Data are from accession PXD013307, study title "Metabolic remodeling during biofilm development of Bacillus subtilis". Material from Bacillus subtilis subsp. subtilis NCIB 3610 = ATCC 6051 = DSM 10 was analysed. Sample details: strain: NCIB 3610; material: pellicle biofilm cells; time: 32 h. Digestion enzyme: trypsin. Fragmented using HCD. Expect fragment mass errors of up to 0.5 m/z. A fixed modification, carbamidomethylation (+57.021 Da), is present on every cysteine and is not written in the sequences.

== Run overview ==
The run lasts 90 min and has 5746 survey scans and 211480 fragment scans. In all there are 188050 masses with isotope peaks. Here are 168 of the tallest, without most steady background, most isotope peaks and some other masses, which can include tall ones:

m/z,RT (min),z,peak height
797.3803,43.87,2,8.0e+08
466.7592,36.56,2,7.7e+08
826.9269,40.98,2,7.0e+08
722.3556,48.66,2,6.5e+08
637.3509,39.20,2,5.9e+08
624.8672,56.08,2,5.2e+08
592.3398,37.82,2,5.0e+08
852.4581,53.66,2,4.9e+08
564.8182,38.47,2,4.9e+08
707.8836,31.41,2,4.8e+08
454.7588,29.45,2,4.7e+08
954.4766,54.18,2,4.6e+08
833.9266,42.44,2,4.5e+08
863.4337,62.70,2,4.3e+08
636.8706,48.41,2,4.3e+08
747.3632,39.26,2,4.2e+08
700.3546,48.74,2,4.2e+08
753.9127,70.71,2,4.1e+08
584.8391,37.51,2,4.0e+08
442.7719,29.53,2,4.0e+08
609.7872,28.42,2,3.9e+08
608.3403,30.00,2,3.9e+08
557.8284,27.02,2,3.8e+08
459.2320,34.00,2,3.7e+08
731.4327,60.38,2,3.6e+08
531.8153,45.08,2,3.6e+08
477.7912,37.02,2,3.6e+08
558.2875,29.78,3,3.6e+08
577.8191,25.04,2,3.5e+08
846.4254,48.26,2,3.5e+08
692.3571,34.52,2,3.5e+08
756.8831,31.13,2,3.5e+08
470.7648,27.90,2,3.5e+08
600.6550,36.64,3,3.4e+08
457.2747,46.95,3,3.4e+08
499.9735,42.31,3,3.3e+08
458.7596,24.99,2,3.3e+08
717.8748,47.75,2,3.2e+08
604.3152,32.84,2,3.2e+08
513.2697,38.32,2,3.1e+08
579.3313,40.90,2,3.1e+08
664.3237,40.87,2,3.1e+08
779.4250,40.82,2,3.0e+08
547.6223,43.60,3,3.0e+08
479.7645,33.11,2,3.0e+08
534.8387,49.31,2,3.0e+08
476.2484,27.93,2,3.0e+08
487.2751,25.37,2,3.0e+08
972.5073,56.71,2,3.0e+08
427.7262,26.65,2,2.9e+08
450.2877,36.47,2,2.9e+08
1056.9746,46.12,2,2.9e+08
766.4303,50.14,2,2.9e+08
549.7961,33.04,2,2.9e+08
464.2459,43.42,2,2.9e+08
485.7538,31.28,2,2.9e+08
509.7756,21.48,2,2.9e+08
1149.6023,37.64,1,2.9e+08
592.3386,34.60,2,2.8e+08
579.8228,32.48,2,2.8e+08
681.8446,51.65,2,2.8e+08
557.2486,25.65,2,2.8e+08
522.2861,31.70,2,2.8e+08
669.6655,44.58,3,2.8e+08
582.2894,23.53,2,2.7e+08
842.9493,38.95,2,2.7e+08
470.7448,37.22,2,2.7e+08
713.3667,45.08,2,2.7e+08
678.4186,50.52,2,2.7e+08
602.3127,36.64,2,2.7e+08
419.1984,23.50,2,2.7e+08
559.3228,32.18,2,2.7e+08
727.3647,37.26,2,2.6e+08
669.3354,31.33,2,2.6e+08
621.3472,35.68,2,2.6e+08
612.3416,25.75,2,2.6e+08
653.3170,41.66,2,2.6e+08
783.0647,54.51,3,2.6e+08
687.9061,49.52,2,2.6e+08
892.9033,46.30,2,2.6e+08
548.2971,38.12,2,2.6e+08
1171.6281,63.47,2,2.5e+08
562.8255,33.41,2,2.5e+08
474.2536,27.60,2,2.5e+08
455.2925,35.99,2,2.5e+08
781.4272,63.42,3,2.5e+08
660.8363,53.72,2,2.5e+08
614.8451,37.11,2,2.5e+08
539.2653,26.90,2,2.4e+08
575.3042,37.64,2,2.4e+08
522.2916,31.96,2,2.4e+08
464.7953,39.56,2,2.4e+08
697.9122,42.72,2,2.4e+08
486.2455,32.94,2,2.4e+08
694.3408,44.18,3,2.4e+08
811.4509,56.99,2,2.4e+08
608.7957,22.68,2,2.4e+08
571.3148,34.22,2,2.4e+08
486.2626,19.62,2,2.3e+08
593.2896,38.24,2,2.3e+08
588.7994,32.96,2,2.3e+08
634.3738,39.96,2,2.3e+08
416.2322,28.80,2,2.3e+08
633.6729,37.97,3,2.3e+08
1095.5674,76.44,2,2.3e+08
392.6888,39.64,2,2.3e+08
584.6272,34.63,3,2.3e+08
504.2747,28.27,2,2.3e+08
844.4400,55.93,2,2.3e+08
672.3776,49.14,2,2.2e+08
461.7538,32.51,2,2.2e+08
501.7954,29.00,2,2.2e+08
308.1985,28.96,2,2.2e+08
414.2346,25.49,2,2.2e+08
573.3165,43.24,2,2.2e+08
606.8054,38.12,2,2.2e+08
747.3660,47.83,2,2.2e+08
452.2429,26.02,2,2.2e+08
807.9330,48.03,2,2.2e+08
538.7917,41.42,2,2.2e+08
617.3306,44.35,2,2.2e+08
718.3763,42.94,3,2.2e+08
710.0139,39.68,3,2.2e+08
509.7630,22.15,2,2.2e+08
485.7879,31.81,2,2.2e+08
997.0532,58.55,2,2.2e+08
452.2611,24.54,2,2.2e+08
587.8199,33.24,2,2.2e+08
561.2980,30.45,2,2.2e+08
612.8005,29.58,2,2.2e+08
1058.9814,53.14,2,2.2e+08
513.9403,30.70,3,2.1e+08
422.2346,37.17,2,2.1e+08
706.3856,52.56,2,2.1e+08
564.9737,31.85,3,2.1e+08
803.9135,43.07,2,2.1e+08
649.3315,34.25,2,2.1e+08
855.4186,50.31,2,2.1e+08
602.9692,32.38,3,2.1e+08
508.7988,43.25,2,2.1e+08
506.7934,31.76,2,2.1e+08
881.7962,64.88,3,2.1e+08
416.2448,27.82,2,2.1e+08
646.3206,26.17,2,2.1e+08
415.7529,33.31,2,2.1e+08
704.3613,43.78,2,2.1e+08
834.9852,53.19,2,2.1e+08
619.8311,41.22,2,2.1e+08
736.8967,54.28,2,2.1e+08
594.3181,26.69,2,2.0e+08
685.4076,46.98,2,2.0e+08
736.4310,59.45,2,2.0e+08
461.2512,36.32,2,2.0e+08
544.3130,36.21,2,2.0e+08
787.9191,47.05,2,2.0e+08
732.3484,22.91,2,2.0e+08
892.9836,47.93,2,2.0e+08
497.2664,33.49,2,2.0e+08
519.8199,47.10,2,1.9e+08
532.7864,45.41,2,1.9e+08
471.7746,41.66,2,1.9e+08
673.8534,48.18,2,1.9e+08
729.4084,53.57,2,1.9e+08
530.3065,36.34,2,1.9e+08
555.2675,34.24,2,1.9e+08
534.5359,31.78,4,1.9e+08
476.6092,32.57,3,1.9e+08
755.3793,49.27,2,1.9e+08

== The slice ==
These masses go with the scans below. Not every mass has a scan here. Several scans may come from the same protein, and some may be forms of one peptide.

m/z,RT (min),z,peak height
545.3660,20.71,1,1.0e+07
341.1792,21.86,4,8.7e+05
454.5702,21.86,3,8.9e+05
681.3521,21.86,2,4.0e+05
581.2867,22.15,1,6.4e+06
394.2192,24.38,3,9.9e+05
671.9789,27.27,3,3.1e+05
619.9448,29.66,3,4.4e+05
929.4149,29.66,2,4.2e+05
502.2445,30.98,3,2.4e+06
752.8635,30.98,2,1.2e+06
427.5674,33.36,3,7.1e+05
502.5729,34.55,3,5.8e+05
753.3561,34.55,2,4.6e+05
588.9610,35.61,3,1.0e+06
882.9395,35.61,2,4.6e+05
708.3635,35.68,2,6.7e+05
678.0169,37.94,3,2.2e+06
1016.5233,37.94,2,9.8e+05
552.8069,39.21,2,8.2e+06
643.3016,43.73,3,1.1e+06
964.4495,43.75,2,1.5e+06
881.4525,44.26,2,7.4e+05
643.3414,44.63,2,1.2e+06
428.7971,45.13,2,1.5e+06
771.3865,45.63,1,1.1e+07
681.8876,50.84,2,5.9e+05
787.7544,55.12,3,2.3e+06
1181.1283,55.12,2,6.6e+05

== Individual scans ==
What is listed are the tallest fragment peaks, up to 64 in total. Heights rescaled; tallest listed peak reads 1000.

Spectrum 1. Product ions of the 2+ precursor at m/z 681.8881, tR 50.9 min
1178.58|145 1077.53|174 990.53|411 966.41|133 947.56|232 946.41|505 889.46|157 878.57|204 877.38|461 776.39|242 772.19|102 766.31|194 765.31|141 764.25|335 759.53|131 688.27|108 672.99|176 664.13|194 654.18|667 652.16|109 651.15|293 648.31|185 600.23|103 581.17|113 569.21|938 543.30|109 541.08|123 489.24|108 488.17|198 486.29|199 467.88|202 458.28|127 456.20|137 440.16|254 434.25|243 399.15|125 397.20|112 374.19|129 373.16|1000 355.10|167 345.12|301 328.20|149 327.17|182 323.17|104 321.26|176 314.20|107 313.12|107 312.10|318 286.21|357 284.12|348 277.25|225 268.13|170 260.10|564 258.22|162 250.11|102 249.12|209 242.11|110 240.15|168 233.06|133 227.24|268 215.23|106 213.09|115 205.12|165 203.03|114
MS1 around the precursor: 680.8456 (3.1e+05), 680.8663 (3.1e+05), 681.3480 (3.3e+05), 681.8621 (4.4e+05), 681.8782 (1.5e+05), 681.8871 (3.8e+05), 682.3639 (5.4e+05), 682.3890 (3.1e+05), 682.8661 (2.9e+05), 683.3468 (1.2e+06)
Rank 1: ALTMGIQTILSSK
Confidence: 99%
Not ruled out: none
Protein: Glucosamine-6-phosphate deaminase 1 (nagB, O35000)
Fragment annotation:
258.22: a3
268.13: b3-18
286.21: b3
321.26: y3
399.15: b4-18
434.25: y4
456.20: b5-18
569.21: b6-18
648.31: y6
672.99: p-18(2+)
776.39: y7
889.46: y8
946.41: y9
947.56: y9 iso1
1077.53: y10
1178.58: y11

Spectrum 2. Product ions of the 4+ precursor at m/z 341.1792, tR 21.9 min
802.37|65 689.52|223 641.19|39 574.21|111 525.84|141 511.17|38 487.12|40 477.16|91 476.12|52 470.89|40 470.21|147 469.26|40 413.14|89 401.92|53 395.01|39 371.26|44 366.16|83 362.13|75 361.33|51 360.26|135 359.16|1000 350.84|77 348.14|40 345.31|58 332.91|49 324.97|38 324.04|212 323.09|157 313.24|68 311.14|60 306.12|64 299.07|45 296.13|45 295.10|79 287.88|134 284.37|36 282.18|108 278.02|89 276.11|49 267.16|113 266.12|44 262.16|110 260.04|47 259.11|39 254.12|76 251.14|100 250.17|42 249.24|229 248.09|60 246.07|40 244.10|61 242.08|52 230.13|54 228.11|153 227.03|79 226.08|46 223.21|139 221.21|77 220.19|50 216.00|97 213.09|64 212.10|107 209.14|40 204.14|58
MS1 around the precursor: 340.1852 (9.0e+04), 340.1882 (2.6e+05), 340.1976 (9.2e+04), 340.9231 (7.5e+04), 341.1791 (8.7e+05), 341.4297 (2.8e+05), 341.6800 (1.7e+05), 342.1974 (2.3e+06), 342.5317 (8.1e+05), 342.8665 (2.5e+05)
Rank 1: FFQHIDSKPSR
Confidence: 99%
Not ruled out: none
Protein: Glucosamine-6-phosphate deaminase 1 (nagB, O35000)
Fragment annotation:
212.10: b3(2+)
262.16: y2
267.16: a2
287.88: y5(2+)
295.10: b2
359.16: y3
360.26: y3 iso1
469.26: y4-18
470.21: y8(2+) or y4-17
574.21: y5
802.37: y7

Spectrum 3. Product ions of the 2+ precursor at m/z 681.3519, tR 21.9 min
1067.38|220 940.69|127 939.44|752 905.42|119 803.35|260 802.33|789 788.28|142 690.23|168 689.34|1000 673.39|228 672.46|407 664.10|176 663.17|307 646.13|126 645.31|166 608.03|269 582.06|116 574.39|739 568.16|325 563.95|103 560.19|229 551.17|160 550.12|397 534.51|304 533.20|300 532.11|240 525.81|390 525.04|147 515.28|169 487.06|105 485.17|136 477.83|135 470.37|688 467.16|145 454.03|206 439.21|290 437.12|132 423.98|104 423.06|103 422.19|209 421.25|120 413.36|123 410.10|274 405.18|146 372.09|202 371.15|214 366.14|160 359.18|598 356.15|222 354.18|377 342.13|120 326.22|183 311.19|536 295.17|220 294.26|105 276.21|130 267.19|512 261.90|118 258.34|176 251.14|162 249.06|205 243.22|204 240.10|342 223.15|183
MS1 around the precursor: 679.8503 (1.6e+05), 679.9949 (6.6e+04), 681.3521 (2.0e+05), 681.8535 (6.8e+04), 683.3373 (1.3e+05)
Same neutral mass as scan 2, at another charge and at about the same time. The peaks in common include scan 2's b2, y3, y5 and y7.
Rank 1: FFQHIDSKPSR
Confidence: 99%
Not ruled out: none
Protein: Glucosamine-6-phosphate deaminase 1 (nagB, O35000)
Fragment annotation:
267.19: a2
295.17: b2
342.13: y3-17
359.18: y3
405.18: b3-18
470.37: y8(2+)
534.51: y9(2+)
560.19: b4
574.39: y5
608.03: y10(2+)
672.46: p-18(2+)
689.34: y6
690.23: y6 iso1
788.28: b6
802.33: y7
803.35: y7 iso1
939.44: y8
1067.38: y9

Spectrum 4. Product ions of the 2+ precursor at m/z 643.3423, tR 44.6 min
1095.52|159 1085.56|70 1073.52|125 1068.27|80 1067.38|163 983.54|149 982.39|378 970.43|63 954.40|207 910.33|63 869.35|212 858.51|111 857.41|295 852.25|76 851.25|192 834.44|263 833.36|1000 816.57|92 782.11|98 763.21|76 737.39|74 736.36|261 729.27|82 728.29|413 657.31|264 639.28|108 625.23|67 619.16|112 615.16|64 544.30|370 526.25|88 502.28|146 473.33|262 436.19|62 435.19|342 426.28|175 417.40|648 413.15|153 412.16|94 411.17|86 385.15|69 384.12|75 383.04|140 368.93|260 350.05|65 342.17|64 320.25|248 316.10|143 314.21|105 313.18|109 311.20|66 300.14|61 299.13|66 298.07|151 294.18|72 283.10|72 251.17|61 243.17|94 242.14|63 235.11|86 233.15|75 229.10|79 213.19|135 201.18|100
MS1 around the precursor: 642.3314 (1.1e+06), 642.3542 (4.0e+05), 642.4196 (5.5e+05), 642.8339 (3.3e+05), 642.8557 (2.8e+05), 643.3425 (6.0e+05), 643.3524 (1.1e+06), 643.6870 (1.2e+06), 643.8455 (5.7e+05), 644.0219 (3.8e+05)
Rank 1: EADLEALAGQLR
Confidence: 99%
Not ruled out: none
Protein: Sulfur carrier protein ThiS adenylyltransferase (thiF, O31619)
Fragment annotation:
201.18: b2
298.07: b3-18
316.10: b3
411.17: b4-18
473.33: y4
526.25: y5-18
544.30: y5
657.31: y6
728.29: y7
729.27: y7 iso1
857.41: y8
858.51: y8 iso1
1085.56: y10

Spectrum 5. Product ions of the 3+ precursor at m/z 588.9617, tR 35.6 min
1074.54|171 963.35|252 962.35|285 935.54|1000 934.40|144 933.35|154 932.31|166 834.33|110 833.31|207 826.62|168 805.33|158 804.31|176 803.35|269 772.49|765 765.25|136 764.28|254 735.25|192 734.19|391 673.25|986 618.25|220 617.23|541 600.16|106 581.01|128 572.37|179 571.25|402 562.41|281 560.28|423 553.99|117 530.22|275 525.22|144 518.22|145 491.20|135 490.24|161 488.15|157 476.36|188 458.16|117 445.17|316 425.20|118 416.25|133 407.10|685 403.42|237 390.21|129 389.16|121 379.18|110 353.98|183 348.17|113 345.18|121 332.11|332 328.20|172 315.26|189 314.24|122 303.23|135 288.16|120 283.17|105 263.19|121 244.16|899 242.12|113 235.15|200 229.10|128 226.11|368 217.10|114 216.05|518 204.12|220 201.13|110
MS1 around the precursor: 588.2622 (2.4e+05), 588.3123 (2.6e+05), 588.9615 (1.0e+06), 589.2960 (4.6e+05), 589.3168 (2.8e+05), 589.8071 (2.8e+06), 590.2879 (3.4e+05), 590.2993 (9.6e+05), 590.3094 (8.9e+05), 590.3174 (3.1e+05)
Rank 1: IADRDYVEWSNLQR
Confidence: 99%
Not ruled out: none
Protein: Sulfur carrier protein ThiS adenylyltransferase (thiF, O31619)
Fragment annotation:
303.23: y2
416.25: y3
530.22: y4
571.25: b5
572.37: b5 iso1
617.23: y5
734.19: b6
735.25: b6 iso1
803.35: y6
804.31: y6 iso1
826.62: y13(2+)
833.31: b7
834.33: b7 iso1
932.31: y7
962.35: b8

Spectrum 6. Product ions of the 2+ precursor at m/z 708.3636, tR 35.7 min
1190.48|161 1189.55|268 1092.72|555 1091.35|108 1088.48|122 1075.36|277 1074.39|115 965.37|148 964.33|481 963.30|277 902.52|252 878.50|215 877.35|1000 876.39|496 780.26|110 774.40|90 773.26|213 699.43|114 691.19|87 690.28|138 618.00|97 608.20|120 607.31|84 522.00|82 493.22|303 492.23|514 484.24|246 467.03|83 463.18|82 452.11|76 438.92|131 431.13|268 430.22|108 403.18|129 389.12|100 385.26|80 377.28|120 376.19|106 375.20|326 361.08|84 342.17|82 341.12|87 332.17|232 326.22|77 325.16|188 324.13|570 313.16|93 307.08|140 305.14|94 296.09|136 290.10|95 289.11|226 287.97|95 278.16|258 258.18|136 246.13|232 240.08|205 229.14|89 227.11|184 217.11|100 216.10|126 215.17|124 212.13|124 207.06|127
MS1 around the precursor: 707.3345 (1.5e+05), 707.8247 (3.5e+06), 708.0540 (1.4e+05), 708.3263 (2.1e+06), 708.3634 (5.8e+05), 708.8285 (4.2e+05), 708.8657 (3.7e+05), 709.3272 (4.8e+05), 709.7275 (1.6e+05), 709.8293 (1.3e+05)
Rank 1: LLTGEECEPVLR
Confidence: 90%
Not ruled out: none
Protein: Sulfur carrier protein ThiS adenylyltransferase (thiF, O31619)
Fragment annotation:
227.11: b2
287.97: y2
385.26: b4
452.11: y7(2+)
484.24: y4
699.43: p-18(2+)
773.26: y6
774.40: y6 iso1
902.52: y7
1088.48: y9
1189.55: y10
1190.48: y10 iso1

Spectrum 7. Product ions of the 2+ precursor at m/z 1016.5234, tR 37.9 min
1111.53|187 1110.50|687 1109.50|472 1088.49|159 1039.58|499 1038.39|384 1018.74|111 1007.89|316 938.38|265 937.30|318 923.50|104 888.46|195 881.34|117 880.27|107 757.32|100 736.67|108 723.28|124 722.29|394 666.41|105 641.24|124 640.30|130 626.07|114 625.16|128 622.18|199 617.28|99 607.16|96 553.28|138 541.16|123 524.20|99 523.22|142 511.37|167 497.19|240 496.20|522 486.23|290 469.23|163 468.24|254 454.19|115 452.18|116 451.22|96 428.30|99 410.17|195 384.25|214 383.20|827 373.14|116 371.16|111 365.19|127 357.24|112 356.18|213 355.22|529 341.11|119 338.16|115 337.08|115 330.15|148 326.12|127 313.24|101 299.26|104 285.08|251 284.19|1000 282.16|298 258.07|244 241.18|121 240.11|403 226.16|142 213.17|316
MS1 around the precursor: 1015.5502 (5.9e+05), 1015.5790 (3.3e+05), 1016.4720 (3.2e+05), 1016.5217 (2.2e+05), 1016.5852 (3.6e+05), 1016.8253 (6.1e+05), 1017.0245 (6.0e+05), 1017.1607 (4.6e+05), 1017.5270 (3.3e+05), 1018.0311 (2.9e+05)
Rank 1: EKPDAVLGLATGGTPEGTYR
Confidence: 99%
Not ruled out: none
Protein: Glucosamine-6-phosphate deaminase 1 (nagB, O35000)
Fragment annotation:
240.11: b2-18
258.07: b2
337.08: b3-18
338.16: y2 or b3-17
355.22: b3
452.18: b4-18
496.20: y4
523.22: b5-18
541.16: b5
622.18: b6-18
625.16: y5
640.30: b6
722.29: y6
723.28: y6 iso1
880.27: y8
923.50: b9
937.30: y9
1007.89: p-18(2+)
1038.39: y10
1109.50: y11

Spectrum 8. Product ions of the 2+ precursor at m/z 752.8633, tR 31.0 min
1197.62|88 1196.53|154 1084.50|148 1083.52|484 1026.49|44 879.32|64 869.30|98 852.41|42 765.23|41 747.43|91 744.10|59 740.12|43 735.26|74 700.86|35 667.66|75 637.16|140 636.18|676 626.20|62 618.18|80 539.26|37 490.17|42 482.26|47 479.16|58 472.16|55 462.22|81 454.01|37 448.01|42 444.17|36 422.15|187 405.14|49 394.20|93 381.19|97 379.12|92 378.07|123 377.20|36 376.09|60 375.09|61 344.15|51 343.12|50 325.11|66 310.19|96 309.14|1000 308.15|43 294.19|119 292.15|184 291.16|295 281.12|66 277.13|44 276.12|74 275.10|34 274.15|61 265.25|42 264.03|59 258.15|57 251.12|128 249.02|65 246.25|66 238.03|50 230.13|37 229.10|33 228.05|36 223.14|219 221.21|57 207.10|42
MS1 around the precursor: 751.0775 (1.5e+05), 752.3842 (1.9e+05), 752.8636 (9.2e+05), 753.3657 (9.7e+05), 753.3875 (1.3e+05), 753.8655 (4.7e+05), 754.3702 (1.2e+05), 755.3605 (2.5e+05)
Rank 1: NGHIGFNEPGTSFK
Confidence: 99%
Not ruled out: none
Protein: Glucosamine-6-phosphate deaminase 1 (nagB, O35000)
Fragment annotation:
276.12: y2-18
281.12: a3
291.16: b3-18
294.19: y2
309.14: b3
381.19: y3
394.20: a4
405.14: b4-17
422.15: b4
462.22: b5-17
479.16: b5
482.26: y4
539.26: y5
626.20: b6
636.18: y6
637.16: y6 iso1
747.43: y7-18
852.41: b8-17
869.30: b8
879.32: y8
1026.49: y9
1083.52: y10
1084.50: y10 iso1
1196.53: y11
1197.62: y11 iso1

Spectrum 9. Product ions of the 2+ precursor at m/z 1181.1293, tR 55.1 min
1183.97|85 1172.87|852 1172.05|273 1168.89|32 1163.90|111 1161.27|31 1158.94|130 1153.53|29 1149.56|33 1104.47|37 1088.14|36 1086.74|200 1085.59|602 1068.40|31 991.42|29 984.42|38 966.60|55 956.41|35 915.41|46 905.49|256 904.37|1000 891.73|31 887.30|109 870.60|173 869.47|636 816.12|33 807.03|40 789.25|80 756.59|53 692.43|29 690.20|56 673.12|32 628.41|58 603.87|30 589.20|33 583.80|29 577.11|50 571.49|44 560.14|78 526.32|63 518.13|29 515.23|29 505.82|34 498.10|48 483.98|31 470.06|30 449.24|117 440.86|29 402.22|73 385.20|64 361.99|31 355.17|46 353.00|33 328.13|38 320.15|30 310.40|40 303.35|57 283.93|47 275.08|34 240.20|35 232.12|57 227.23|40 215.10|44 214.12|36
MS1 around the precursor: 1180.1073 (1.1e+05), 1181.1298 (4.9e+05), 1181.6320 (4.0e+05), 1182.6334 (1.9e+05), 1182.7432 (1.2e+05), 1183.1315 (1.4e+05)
Rank 1: RYEQLVDSLGDTDIQLLGIGR
Confidence: 99%
Not ruled out: none
Protein: Glucosamine-6-phosphate deaminase 1 (nagB, O35000)
Fragment annotation:
214.12: y2-18
215.10: y2-17
232.12: y2
320.15: b2
328.13: y3-17
385.20: y4-17
402.22: y4
449.24: b3
515.23: y5
560.14: b4-17
577.11: b4
628.41: y6
690.20: b5
756.59: y7
789.25: b6
869.47: y8
870.60: y8 iso1
887.30: b7-17
904.37: b7
905.49: b7 iso1
966.60: y9-18
984.42: y9
991.42: b8
1085.59: y10
1086.74: y10 iso1
1104.47: b9
1172.05: p-18(2+)

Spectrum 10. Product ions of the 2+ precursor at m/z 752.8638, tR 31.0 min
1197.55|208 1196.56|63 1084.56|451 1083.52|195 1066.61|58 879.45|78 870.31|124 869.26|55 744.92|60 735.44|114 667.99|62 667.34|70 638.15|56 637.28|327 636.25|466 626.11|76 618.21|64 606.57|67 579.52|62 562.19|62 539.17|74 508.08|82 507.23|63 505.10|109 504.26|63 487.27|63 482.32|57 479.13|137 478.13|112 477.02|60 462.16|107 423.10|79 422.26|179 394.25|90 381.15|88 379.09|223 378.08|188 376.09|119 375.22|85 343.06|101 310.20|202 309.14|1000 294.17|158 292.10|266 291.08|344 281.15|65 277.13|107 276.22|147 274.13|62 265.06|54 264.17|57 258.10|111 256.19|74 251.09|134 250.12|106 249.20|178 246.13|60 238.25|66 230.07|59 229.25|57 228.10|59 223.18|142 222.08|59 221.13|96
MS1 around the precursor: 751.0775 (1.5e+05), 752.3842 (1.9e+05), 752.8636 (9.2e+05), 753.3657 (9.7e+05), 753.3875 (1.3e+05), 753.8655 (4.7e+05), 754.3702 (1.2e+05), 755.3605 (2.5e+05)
Same precursor as scan 8 and at about the same time. Recurring here: scan 8's y2, y3, y4, y5, y6, y8, y10 and y11.
Rank 1: NGHIGFNEPGTSFK
Confidence: 99%
Not ruled out: none
Protein: Glucosamine-6-phosphate deaminase 1 (nagB, O35000)
Fragment annotation:
276.22: y2-18
281.15: a3
291.08: b3-18
294.17: y2
309.14: b3
381.15: y3
394.25: a4
422.26: b4
462.16: b5-17
479.13: b5
482.32: y4
539.17: y5
636.25: y6
667.34: y12(2+)
869.26: b8
879.45: y8
1083.52: y10
1196.56: y11

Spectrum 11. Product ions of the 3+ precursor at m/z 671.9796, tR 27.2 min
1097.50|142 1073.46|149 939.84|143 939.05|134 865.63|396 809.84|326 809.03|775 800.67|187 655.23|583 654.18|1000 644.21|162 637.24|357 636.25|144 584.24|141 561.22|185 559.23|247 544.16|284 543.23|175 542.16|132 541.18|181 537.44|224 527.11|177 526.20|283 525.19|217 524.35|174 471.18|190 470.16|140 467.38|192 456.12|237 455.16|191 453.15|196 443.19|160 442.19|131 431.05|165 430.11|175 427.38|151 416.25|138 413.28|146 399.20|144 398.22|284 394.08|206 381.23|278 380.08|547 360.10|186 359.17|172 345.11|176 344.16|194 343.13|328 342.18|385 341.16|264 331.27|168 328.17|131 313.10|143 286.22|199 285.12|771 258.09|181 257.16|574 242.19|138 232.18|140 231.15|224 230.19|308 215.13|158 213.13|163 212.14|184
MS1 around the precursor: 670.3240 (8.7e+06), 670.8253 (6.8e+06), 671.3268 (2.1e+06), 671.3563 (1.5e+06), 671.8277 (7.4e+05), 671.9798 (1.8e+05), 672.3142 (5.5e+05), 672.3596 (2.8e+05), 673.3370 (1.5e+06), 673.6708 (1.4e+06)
Rank 1: HFIPNGNADDLEAECRR
Confidence: 90%
Not ruled out: none
Protein: Glucosamine-6-phosphate deaminase 1 (nagB, O35000)
Fragment annotation:
257.16: a2
285.12: b2
331.27: y2
398.22: b3
467.38: y7(2+) or a4
525.19: y8(2+)
541.18: b10(2+)
809.03: y14(2+)
865.63: y15(2+)
939.05: y16(2+)

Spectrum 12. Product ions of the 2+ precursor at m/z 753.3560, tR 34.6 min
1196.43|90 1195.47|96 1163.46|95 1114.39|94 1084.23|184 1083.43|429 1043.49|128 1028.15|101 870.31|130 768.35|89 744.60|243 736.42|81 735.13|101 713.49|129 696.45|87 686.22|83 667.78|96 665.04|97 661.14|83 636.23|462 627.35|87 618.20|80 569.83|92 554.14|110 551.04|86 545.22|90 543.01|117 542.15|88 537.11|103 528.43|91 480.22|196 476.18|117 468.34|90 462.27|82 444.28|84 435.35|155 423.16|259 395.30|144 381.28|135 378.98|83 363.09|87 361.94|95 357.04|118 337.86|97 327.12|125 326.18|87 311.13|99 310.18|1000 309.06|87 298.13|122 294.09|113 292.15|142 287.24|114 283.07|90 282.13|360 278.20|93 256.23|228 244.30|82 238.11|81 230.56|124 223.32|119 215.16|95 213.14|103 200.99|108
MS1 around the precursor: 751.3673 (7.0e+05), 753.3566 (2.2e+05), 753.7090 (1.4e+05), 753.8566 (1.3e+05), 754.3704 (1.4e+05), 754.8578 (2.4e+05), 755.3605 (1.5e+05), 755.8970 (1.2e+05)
Compared with scan 10, the neutral mass is about 0.98 Da heavier. The peaks in common include that scan's y2, y3, y6 and y10.
Rank 1: N(deam)GHIGFNEPGTSFK
Confidence: 85%
Not ruled out: other, probability 15%
Protein: Glucosamine-6-phosphate deaminase 1 (nagB, O35000)
Fragment annotation:
282.13: a3
292.15: b3-18
294.09: y2
310.18: b3
381.28: y3
423.16: b4
480.22: b5
627.35: b6
636.23: y6
744.60: p-18(2+)
870.31: b8
1083.43: y10
1084.23: y10 iso1
1195.47: b12-17
1196.43: b12-17 iso1

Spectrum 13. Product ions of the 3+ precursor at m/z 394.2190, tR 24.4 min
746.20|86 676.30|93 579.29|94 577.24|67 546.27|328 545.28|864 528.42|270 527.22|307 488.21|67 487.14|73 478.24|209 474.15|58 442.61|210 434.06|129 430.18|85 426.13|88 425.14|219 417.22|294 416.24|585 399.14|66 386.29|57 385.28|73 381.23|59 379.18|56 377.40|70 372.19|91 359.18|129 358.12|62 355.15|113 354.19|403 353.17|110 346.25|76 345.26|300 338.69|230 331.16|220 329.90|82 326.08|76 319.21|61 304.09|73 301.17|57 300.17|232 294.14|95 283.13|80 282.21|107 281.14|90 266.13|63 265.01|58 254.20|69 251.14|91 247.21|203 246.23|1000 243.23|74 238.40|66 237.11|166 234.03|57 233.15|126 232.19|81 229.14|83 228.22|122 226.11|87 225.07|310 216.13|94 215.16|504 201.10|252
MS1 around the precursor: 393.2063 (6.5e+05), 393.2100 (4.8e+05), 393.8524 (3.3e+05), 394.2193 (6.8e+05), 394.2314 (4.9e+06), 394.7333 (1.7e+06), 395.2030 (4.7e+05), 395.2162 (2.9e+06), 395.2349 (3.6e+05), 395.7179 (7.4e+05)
Rank 1: ALIHGTNDIAR
Confidence: 98%
Not ruled out: none
Protein: Sulfur carrier protein ThiS adenylyltransferase (thiF, O31619)
Fragment annotation:
228.22: y2-18
246.23: y2
345.26: y6(2+)
354.19: b7(2+)
359.18: y3
442.61: y8(2+)
746.20: y7

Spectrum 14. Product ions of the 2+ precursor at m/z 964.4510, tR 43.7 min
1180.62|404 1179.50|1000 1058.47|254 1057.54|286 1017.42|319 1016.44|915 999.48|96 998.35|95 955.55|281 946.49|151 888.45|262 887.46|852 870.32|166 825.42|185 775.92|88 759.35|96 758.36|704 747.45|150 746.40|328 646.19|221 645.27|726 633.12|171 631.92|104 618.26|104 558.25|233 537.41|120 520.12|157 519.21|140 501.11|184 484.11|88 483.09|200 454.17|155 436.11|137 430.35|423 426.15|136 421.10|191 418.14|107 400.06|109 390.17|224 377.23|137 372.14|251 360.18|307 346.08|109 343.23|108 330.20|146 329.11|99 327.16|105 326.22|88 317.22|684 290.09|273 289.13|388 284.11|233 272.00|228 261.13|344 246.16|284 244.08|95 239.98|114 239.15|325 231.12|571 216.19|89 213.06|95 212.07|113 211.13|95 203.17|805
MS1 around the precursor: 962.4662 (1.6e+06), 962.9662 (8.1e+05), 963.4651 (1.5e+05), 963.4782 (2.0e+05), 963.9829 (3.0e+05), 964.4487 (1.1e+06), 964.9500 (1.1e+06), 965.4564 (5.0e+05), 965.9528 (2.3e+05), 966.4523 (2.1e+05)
Rank 1: VMECQTYEELSQIAAR
Confidence: 99%
Not ruled out: none
Protein: Glucosamine-6-phosphate deaminase 1 (nagB, O35000)
Fragment annotation:
203.17: a2
231.12: b2
246.16: y2
317.22: y3
360.18: b3
430.35: y4
520.12: b4
558.25: y5
645.27: y6
646.19: y6 iso1
758.36: y7
759.35: y7 iso1
887.46: y8
888.45: y8 iso1
955.55: p-18(2+)
999.48: y9-17
1016.44: y9
1017.42: y9 iso1
1179.50: y10
1180.62: y10 iso1

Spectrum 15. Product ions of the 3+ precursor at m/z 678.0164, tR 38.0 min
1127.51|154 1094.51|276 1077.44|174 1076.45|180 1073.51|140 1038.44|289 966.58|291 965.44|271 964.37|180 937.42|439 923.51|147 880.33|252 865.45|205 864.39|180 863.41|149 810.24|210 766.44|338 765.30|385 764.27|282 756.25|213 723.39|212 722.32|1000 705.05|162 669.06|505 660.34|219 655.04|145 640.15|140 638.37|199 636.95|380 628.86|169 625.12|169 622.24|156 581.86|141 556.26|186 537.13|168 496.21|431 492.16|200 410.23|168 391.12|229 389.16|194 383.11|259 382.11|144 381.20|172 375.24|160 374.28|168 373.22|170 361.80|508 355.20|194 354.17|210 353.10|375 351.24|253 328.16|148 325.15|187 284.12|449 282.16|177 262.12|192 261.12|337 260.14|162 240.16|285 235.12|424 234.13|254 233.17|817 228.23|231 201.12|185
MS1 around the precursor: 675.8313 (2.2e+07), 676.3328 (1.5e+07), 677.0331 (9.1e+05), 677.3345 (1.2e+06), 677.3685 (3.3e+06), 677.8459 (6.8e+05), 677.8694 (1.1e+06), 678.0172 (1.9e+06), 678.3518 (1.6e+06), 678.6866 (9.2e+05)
Same neutral mass as scan 7, in a different charge state and at about the same time. Shared peaks include scan 7's b9, y4, y5, y6, y8, y9 and y10.
Rank 1: EKPDAVLGLATGGTPEGTYR
Confidence: 99%
Not ruled out: none
Protein: Glucosamine-6-phosphate deaminase 1 (nagB, O35000)
Fragment annotation:
361.80: y6(2+)
496.21: y4
622.24: b6-18
625.12: y5
640.15: y13(2+) or b6
722.32: y6
723.39: y6 iso1
880.33: y8
923.51: b9
937.42: y9
1038.44: y10

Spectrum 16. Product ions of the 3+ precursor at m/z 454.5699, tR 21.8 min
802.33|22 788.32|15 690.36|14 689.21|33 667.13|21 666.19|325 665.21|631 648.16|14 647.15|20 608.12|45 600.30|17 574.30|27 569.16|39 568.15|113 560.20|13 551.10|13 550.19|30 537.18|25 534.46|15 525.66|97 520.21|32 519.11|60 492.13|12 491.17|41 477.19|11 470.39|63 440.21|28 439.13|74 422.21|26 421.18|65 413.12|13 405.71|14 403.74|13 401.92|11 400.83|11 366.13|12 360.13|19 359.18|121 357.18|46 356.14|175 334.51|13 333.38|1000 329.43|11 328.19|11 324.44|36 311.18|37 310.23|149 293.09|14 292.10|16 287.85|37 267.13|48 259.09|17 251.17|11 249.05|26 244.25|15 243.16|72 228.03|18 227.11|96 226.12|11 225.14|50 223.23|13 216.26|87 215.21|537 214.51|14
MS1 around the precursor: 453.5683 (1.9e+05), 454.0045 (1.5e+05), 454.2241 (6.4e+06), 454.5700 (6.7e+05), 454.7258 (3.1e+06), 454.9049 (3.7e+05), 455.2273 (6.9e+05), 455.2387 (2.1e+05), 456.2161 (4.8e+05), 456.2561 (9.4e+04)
The same neutral mass as scan 2, at another charge and at about the same time. Recurring here: scan 2's y3, y5, y5(2+) and y7.
Rank 1: FFQHIDSKPSR
Confidence: 90%
Not ruled out: none
Protein: Glucosamine-6-phosphate deaminase 1 (nagB, O35000)
Fragment annotation:
267.13: a2
287.85: y5(2+)
359.18: y3
360.13: y3 iso1
525.66: y9-18(2+) or y9-17(2+)
574.30: y5
608.12: y10(2+)
689.21: y6
690.36: y6 iso1
802.33: y7

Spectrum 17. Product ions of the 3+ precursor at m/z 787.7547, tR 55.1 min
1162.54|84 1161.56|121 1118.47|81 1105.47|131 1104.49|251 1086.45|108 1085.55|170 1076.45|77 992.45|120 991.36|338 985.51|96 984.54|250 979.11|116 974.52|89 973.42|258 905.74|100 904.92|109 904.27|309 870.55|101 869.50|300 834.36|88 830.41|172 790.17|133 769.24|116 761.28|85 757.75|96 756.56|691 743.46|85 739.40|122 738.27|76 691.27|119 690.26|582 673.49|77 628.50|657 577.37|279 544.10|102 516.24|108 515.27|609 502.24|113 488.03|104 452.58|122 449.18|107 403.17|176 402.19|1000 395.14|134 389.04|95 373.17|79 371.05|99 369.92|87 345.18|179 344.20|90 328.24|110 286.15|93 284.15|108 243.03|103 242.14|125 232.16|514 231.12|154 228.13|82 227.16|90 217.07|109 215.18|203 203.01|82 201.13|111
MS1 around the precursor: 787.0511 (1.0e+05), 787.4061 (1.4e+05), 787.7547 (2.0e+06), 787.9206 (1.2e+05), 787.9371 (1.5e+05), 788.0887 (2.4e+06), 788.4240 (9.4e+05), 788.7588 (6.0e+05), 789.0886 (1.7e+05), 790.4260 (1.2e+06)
Same neutral mass as scan 9, in a different charge state and at about the same time. The peaks in common include scan 9's y2, y4, y5, y6, y7, y8, y9 and y10.
Rank 1: RYEQLVDSLGDTDIQLLGIGR
Confidence: 99%
Not ruled out: none
Protein: Glucosamine-6-phosphate deaminase 1 (nagB, O35000)
Fragment annotation:
232.16: y2
345.18: y3
395.14: b6(2+)
402.19: y4
403.17: y4 iso1
449.18: b3
515.27: y5
516.24: y5 iso1
577.37: b4
628.50: y6
690.26: b5
691.27: b5 iso1
739.40: y7-17
756.56: y7
757.75: y7 iso1
869.50: y8
870.55: y8 iso1
904.27: b7
973.42: b8-18
974.52: b8-18 iso1
984.54: y9
985.51: y9 iso1
991.36: b8
992.45: b8 iso1
1076.45: a9
1085.55: y10
1086.45: y10 iso1
1104.49: b9
1105.47: b9 iso1
1161.56: b10
1162.54: b10 iso1

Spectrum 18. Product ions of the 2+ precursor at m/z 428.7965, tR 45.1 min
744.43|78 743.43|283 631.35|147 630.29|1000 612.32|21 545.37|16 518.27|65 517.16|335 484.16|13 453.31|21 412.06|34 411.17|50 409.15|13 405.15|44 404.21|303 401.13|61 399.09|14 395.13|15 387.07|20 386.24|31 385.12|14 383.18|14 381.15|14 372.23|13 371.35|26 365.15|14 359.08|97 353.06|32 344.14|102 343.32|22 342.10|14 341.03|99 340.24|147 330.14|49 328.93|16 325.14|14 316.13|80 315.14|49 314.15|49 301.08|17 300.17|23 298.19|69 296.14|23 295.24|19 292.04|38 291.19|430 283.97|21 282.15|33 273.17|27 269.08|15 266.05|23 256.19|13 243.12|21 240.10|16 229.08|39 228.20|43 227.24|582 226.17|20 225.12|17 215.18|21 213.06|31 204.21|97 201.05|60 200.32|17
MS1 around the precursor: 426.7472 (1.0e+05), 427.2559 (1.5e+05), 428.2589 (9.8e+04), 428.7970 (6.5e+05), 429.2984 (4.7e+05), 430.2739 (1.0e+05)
Rank 1: ILLLISGK
Confidence: 99%
Not ruled out: none
Protein: Glucosamine-6-phosphate deaminase 1 (nagB, O35000)
Fragment annotation:
204.21: y2
227.24: b2
273.17: y3-18
291.19: y3
316.13: y6(2+)
340.24: b3
386.24: y4-18
404.21: y4
405.15: y4 iso1
453.31: b4
517.16: y5
518.27: y5 iso1
612.32: y6-18
630.29: y6
631.35: y6 iso1
743.43: y7
744.43: y7 iso1

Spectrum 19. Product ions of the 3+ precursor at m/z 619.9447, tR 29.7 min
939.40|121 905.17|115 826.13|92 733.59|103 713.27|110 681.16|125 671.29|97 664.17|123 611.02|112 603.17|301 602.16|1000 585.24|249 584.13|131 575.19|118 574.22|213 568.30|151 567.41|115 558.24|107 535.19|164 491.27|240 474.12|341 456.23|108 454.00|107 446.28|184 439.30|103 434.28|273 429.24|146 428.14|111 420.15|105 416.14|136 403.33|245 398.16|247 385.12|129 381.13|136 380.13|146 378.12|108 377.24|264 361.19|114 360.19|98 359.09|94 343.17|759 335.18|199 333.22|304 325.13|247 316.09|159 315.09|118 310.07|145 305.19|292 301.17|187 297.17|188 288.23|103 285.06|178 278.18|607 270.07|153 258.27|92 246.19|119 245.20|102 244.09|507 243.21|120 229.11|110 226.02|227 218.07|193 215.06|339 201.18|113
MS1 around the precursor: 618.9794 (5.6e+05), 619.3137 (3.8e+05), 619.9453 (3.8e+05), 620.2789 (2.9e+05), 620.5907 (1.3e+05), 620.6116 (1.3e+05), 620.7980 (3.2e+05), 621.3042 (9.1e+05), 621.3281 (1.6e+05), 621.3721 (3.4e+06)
Rank 1: HFIPNGNADDLEAECR
Confidence: 90%
Not ruled out: none
Protein: Glucosamine-6-phosphate deaminase 1 (nagB, O35000)
Fragment annotation:
285.06: b2
305.19: b5(2+)
335.18: y2
398.16: b3
535.19: y4
664.17: y5

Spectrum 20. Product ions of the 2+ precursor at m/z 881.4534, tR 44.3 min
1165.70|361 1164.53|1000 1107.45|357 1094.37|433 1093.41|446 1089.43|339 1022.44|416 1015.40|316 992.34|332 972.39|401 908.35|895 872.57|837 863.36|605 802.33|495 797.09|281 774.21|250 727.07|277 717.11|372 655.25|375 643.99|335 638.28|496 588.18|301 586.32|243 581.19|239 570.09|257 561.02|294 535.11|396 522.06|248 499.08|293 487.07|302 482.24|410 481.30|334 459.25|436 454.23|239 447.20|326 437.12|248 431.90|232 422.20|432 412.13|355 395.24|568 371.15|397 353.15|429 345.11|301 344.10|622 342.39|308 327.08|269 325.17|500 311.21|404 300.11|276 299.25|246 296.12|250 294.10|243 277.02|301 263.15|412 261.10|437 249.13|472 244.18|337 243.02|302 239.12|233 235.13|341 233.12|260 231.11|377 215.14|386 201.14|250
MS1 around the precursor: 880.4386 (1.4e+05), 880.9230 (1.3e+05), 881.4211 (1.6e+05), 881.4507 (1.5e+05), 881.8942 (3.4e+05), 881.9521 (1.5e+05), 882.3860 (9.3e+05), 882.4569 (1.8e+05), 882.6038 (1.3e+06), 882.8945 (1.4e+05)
Rank 1: QAGLEVAANPYLISCR
Confidence: 90%
Not ruled out: none
Protein: Sulfur carrier protein ThiS adenylyltransferase (thiF, O31619)
Fragment annotation:
239.12: b3-18
422.20: y3
499.08: b5
535.11: y4
581.19: b6-17
872.57: p-18(2+)
908.35: y7
1022.44: y8
1093.41: y9
1164.53: y10
1165.70: y10 iso1

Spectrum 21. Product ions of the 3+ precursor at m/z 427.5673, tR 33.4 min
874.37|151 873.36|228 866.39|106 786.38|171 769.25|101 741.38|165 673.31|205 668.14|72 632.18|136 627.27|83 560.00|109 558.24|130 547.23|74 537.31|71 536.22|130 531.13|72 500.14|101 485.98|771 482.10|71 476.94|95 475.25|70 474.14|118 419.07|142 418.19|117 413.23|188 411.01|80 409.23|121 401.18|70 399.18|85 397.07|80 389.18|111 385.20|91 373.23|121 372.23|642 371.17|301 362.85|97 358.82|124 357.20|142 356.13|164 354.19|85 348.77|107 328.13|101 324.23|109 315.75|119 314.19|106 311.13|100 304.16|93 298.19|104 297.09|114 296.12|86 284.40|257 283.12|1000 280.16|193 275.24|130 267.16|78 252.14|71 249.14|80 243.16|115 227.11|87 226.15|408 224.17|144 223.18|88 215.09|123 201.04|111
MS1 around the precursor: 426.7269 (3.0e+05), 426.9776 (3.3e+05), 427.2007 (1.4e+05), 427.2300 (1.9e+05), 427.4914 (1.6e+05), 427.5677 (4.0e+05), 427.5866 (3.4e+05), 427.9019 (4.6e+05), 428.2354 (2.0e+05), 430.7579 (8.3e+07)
Rank 1: YFPSIDSVPKK
Confidence: 99%
Not ruled out: none
Protein: Glucosamine-6-phosphate deaminase 1 (nagB, O35000)
Fragment annotation:
275.24: y2
283.12: a2
311.13: b2
354.19: y3-18
372.23: y3
373.23: y3 iso1
485.98: y9(2+)
558.24: y5
673.31: y6
786.38: y7
873.36: y8
874.37: y8 iso1

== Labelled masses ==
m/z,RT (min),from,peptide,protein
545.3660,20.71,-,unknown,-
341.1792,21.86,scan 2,FFQHIDSKPSR,nagB
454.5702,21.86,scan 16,FFQHIDSKPSR,nagB
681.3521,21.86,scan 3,FFQHIDSKPSR,nagB
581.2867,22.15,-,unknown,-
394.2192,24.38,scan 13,ALIHGTNDIAR,thiF
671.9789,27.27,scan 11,HFIPNGNADDLEAECRR,nagB
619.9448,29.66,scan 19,HFIPNGNADDLEAECR,nagB
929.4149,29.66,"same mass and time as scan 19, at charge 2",HFIPNGNADDLEAECR,nagB
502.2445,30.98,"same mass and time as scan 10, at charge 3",NGHIGFNEPGTSFK,nagB
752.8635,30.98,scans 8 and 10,NGHIGFNEPGTSFK,nagB
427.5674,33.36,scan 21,YFPSIDSVPKK,nagB
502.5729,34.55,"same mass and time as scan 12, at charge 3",N(deam)GHIGFNEPGTSFK,nagB
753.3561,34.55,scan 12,N(deam)GHIGFNEPGTSFK,nagB
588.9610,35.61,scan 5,IADRDYVEWSNLQR,thiF
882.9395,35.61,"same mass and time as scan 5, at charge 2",IADRDYVEWSNLQR,thiF
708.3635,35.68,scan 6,LLTGEECEPVLR,thiF
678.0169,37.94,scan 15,EKPDAVLGLATGGTPEGTYR,nagB
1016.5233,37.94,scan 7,EKPDAVLGLATGGTPEGTYR,nagB
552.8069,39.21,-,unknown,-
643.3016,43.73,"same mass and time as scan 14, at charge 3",VMECQTYEELSQIAAR,nagB
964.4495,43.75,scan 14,VMECQTYEELSQIAAR,nagB
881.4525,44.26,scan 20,QAGLEVAANPYLISCR,thiF
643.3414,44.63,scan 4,EADLEALAGQLR,thiF
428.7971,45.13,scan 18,ILLLISGK,nagB
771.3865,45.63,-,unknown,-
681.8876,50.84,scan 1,ALTMGIQTILSSK,nagB
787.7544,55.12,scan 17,RYEQLVDSLGDTDIQLLGIGR,nagB
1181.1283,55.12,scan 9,RYEQLVDSLGDTDIQLLGIGR,nagB

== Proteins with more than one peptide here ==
- Scans 1, 2, 3, 7, 8, 9, 10, 11, 12, 14, 15, 16, 17, 18, 19 and 21: 10 peptides of Glucosamine-6-phosphate deaminase 1 (nagB, O35000). These scans cover residues 3-18, 26-45, 88-149, 168-191 and 193-200 of its 242 residues.
- Scans 4, 5, 6, 13 and 20: 5 peptides of Sulfur carrier protein ThiS adenylyltransferase (thiF, O31619). These scans cover residues 53-66, 205-216, 275-302 and 316-326 of its 336 residues.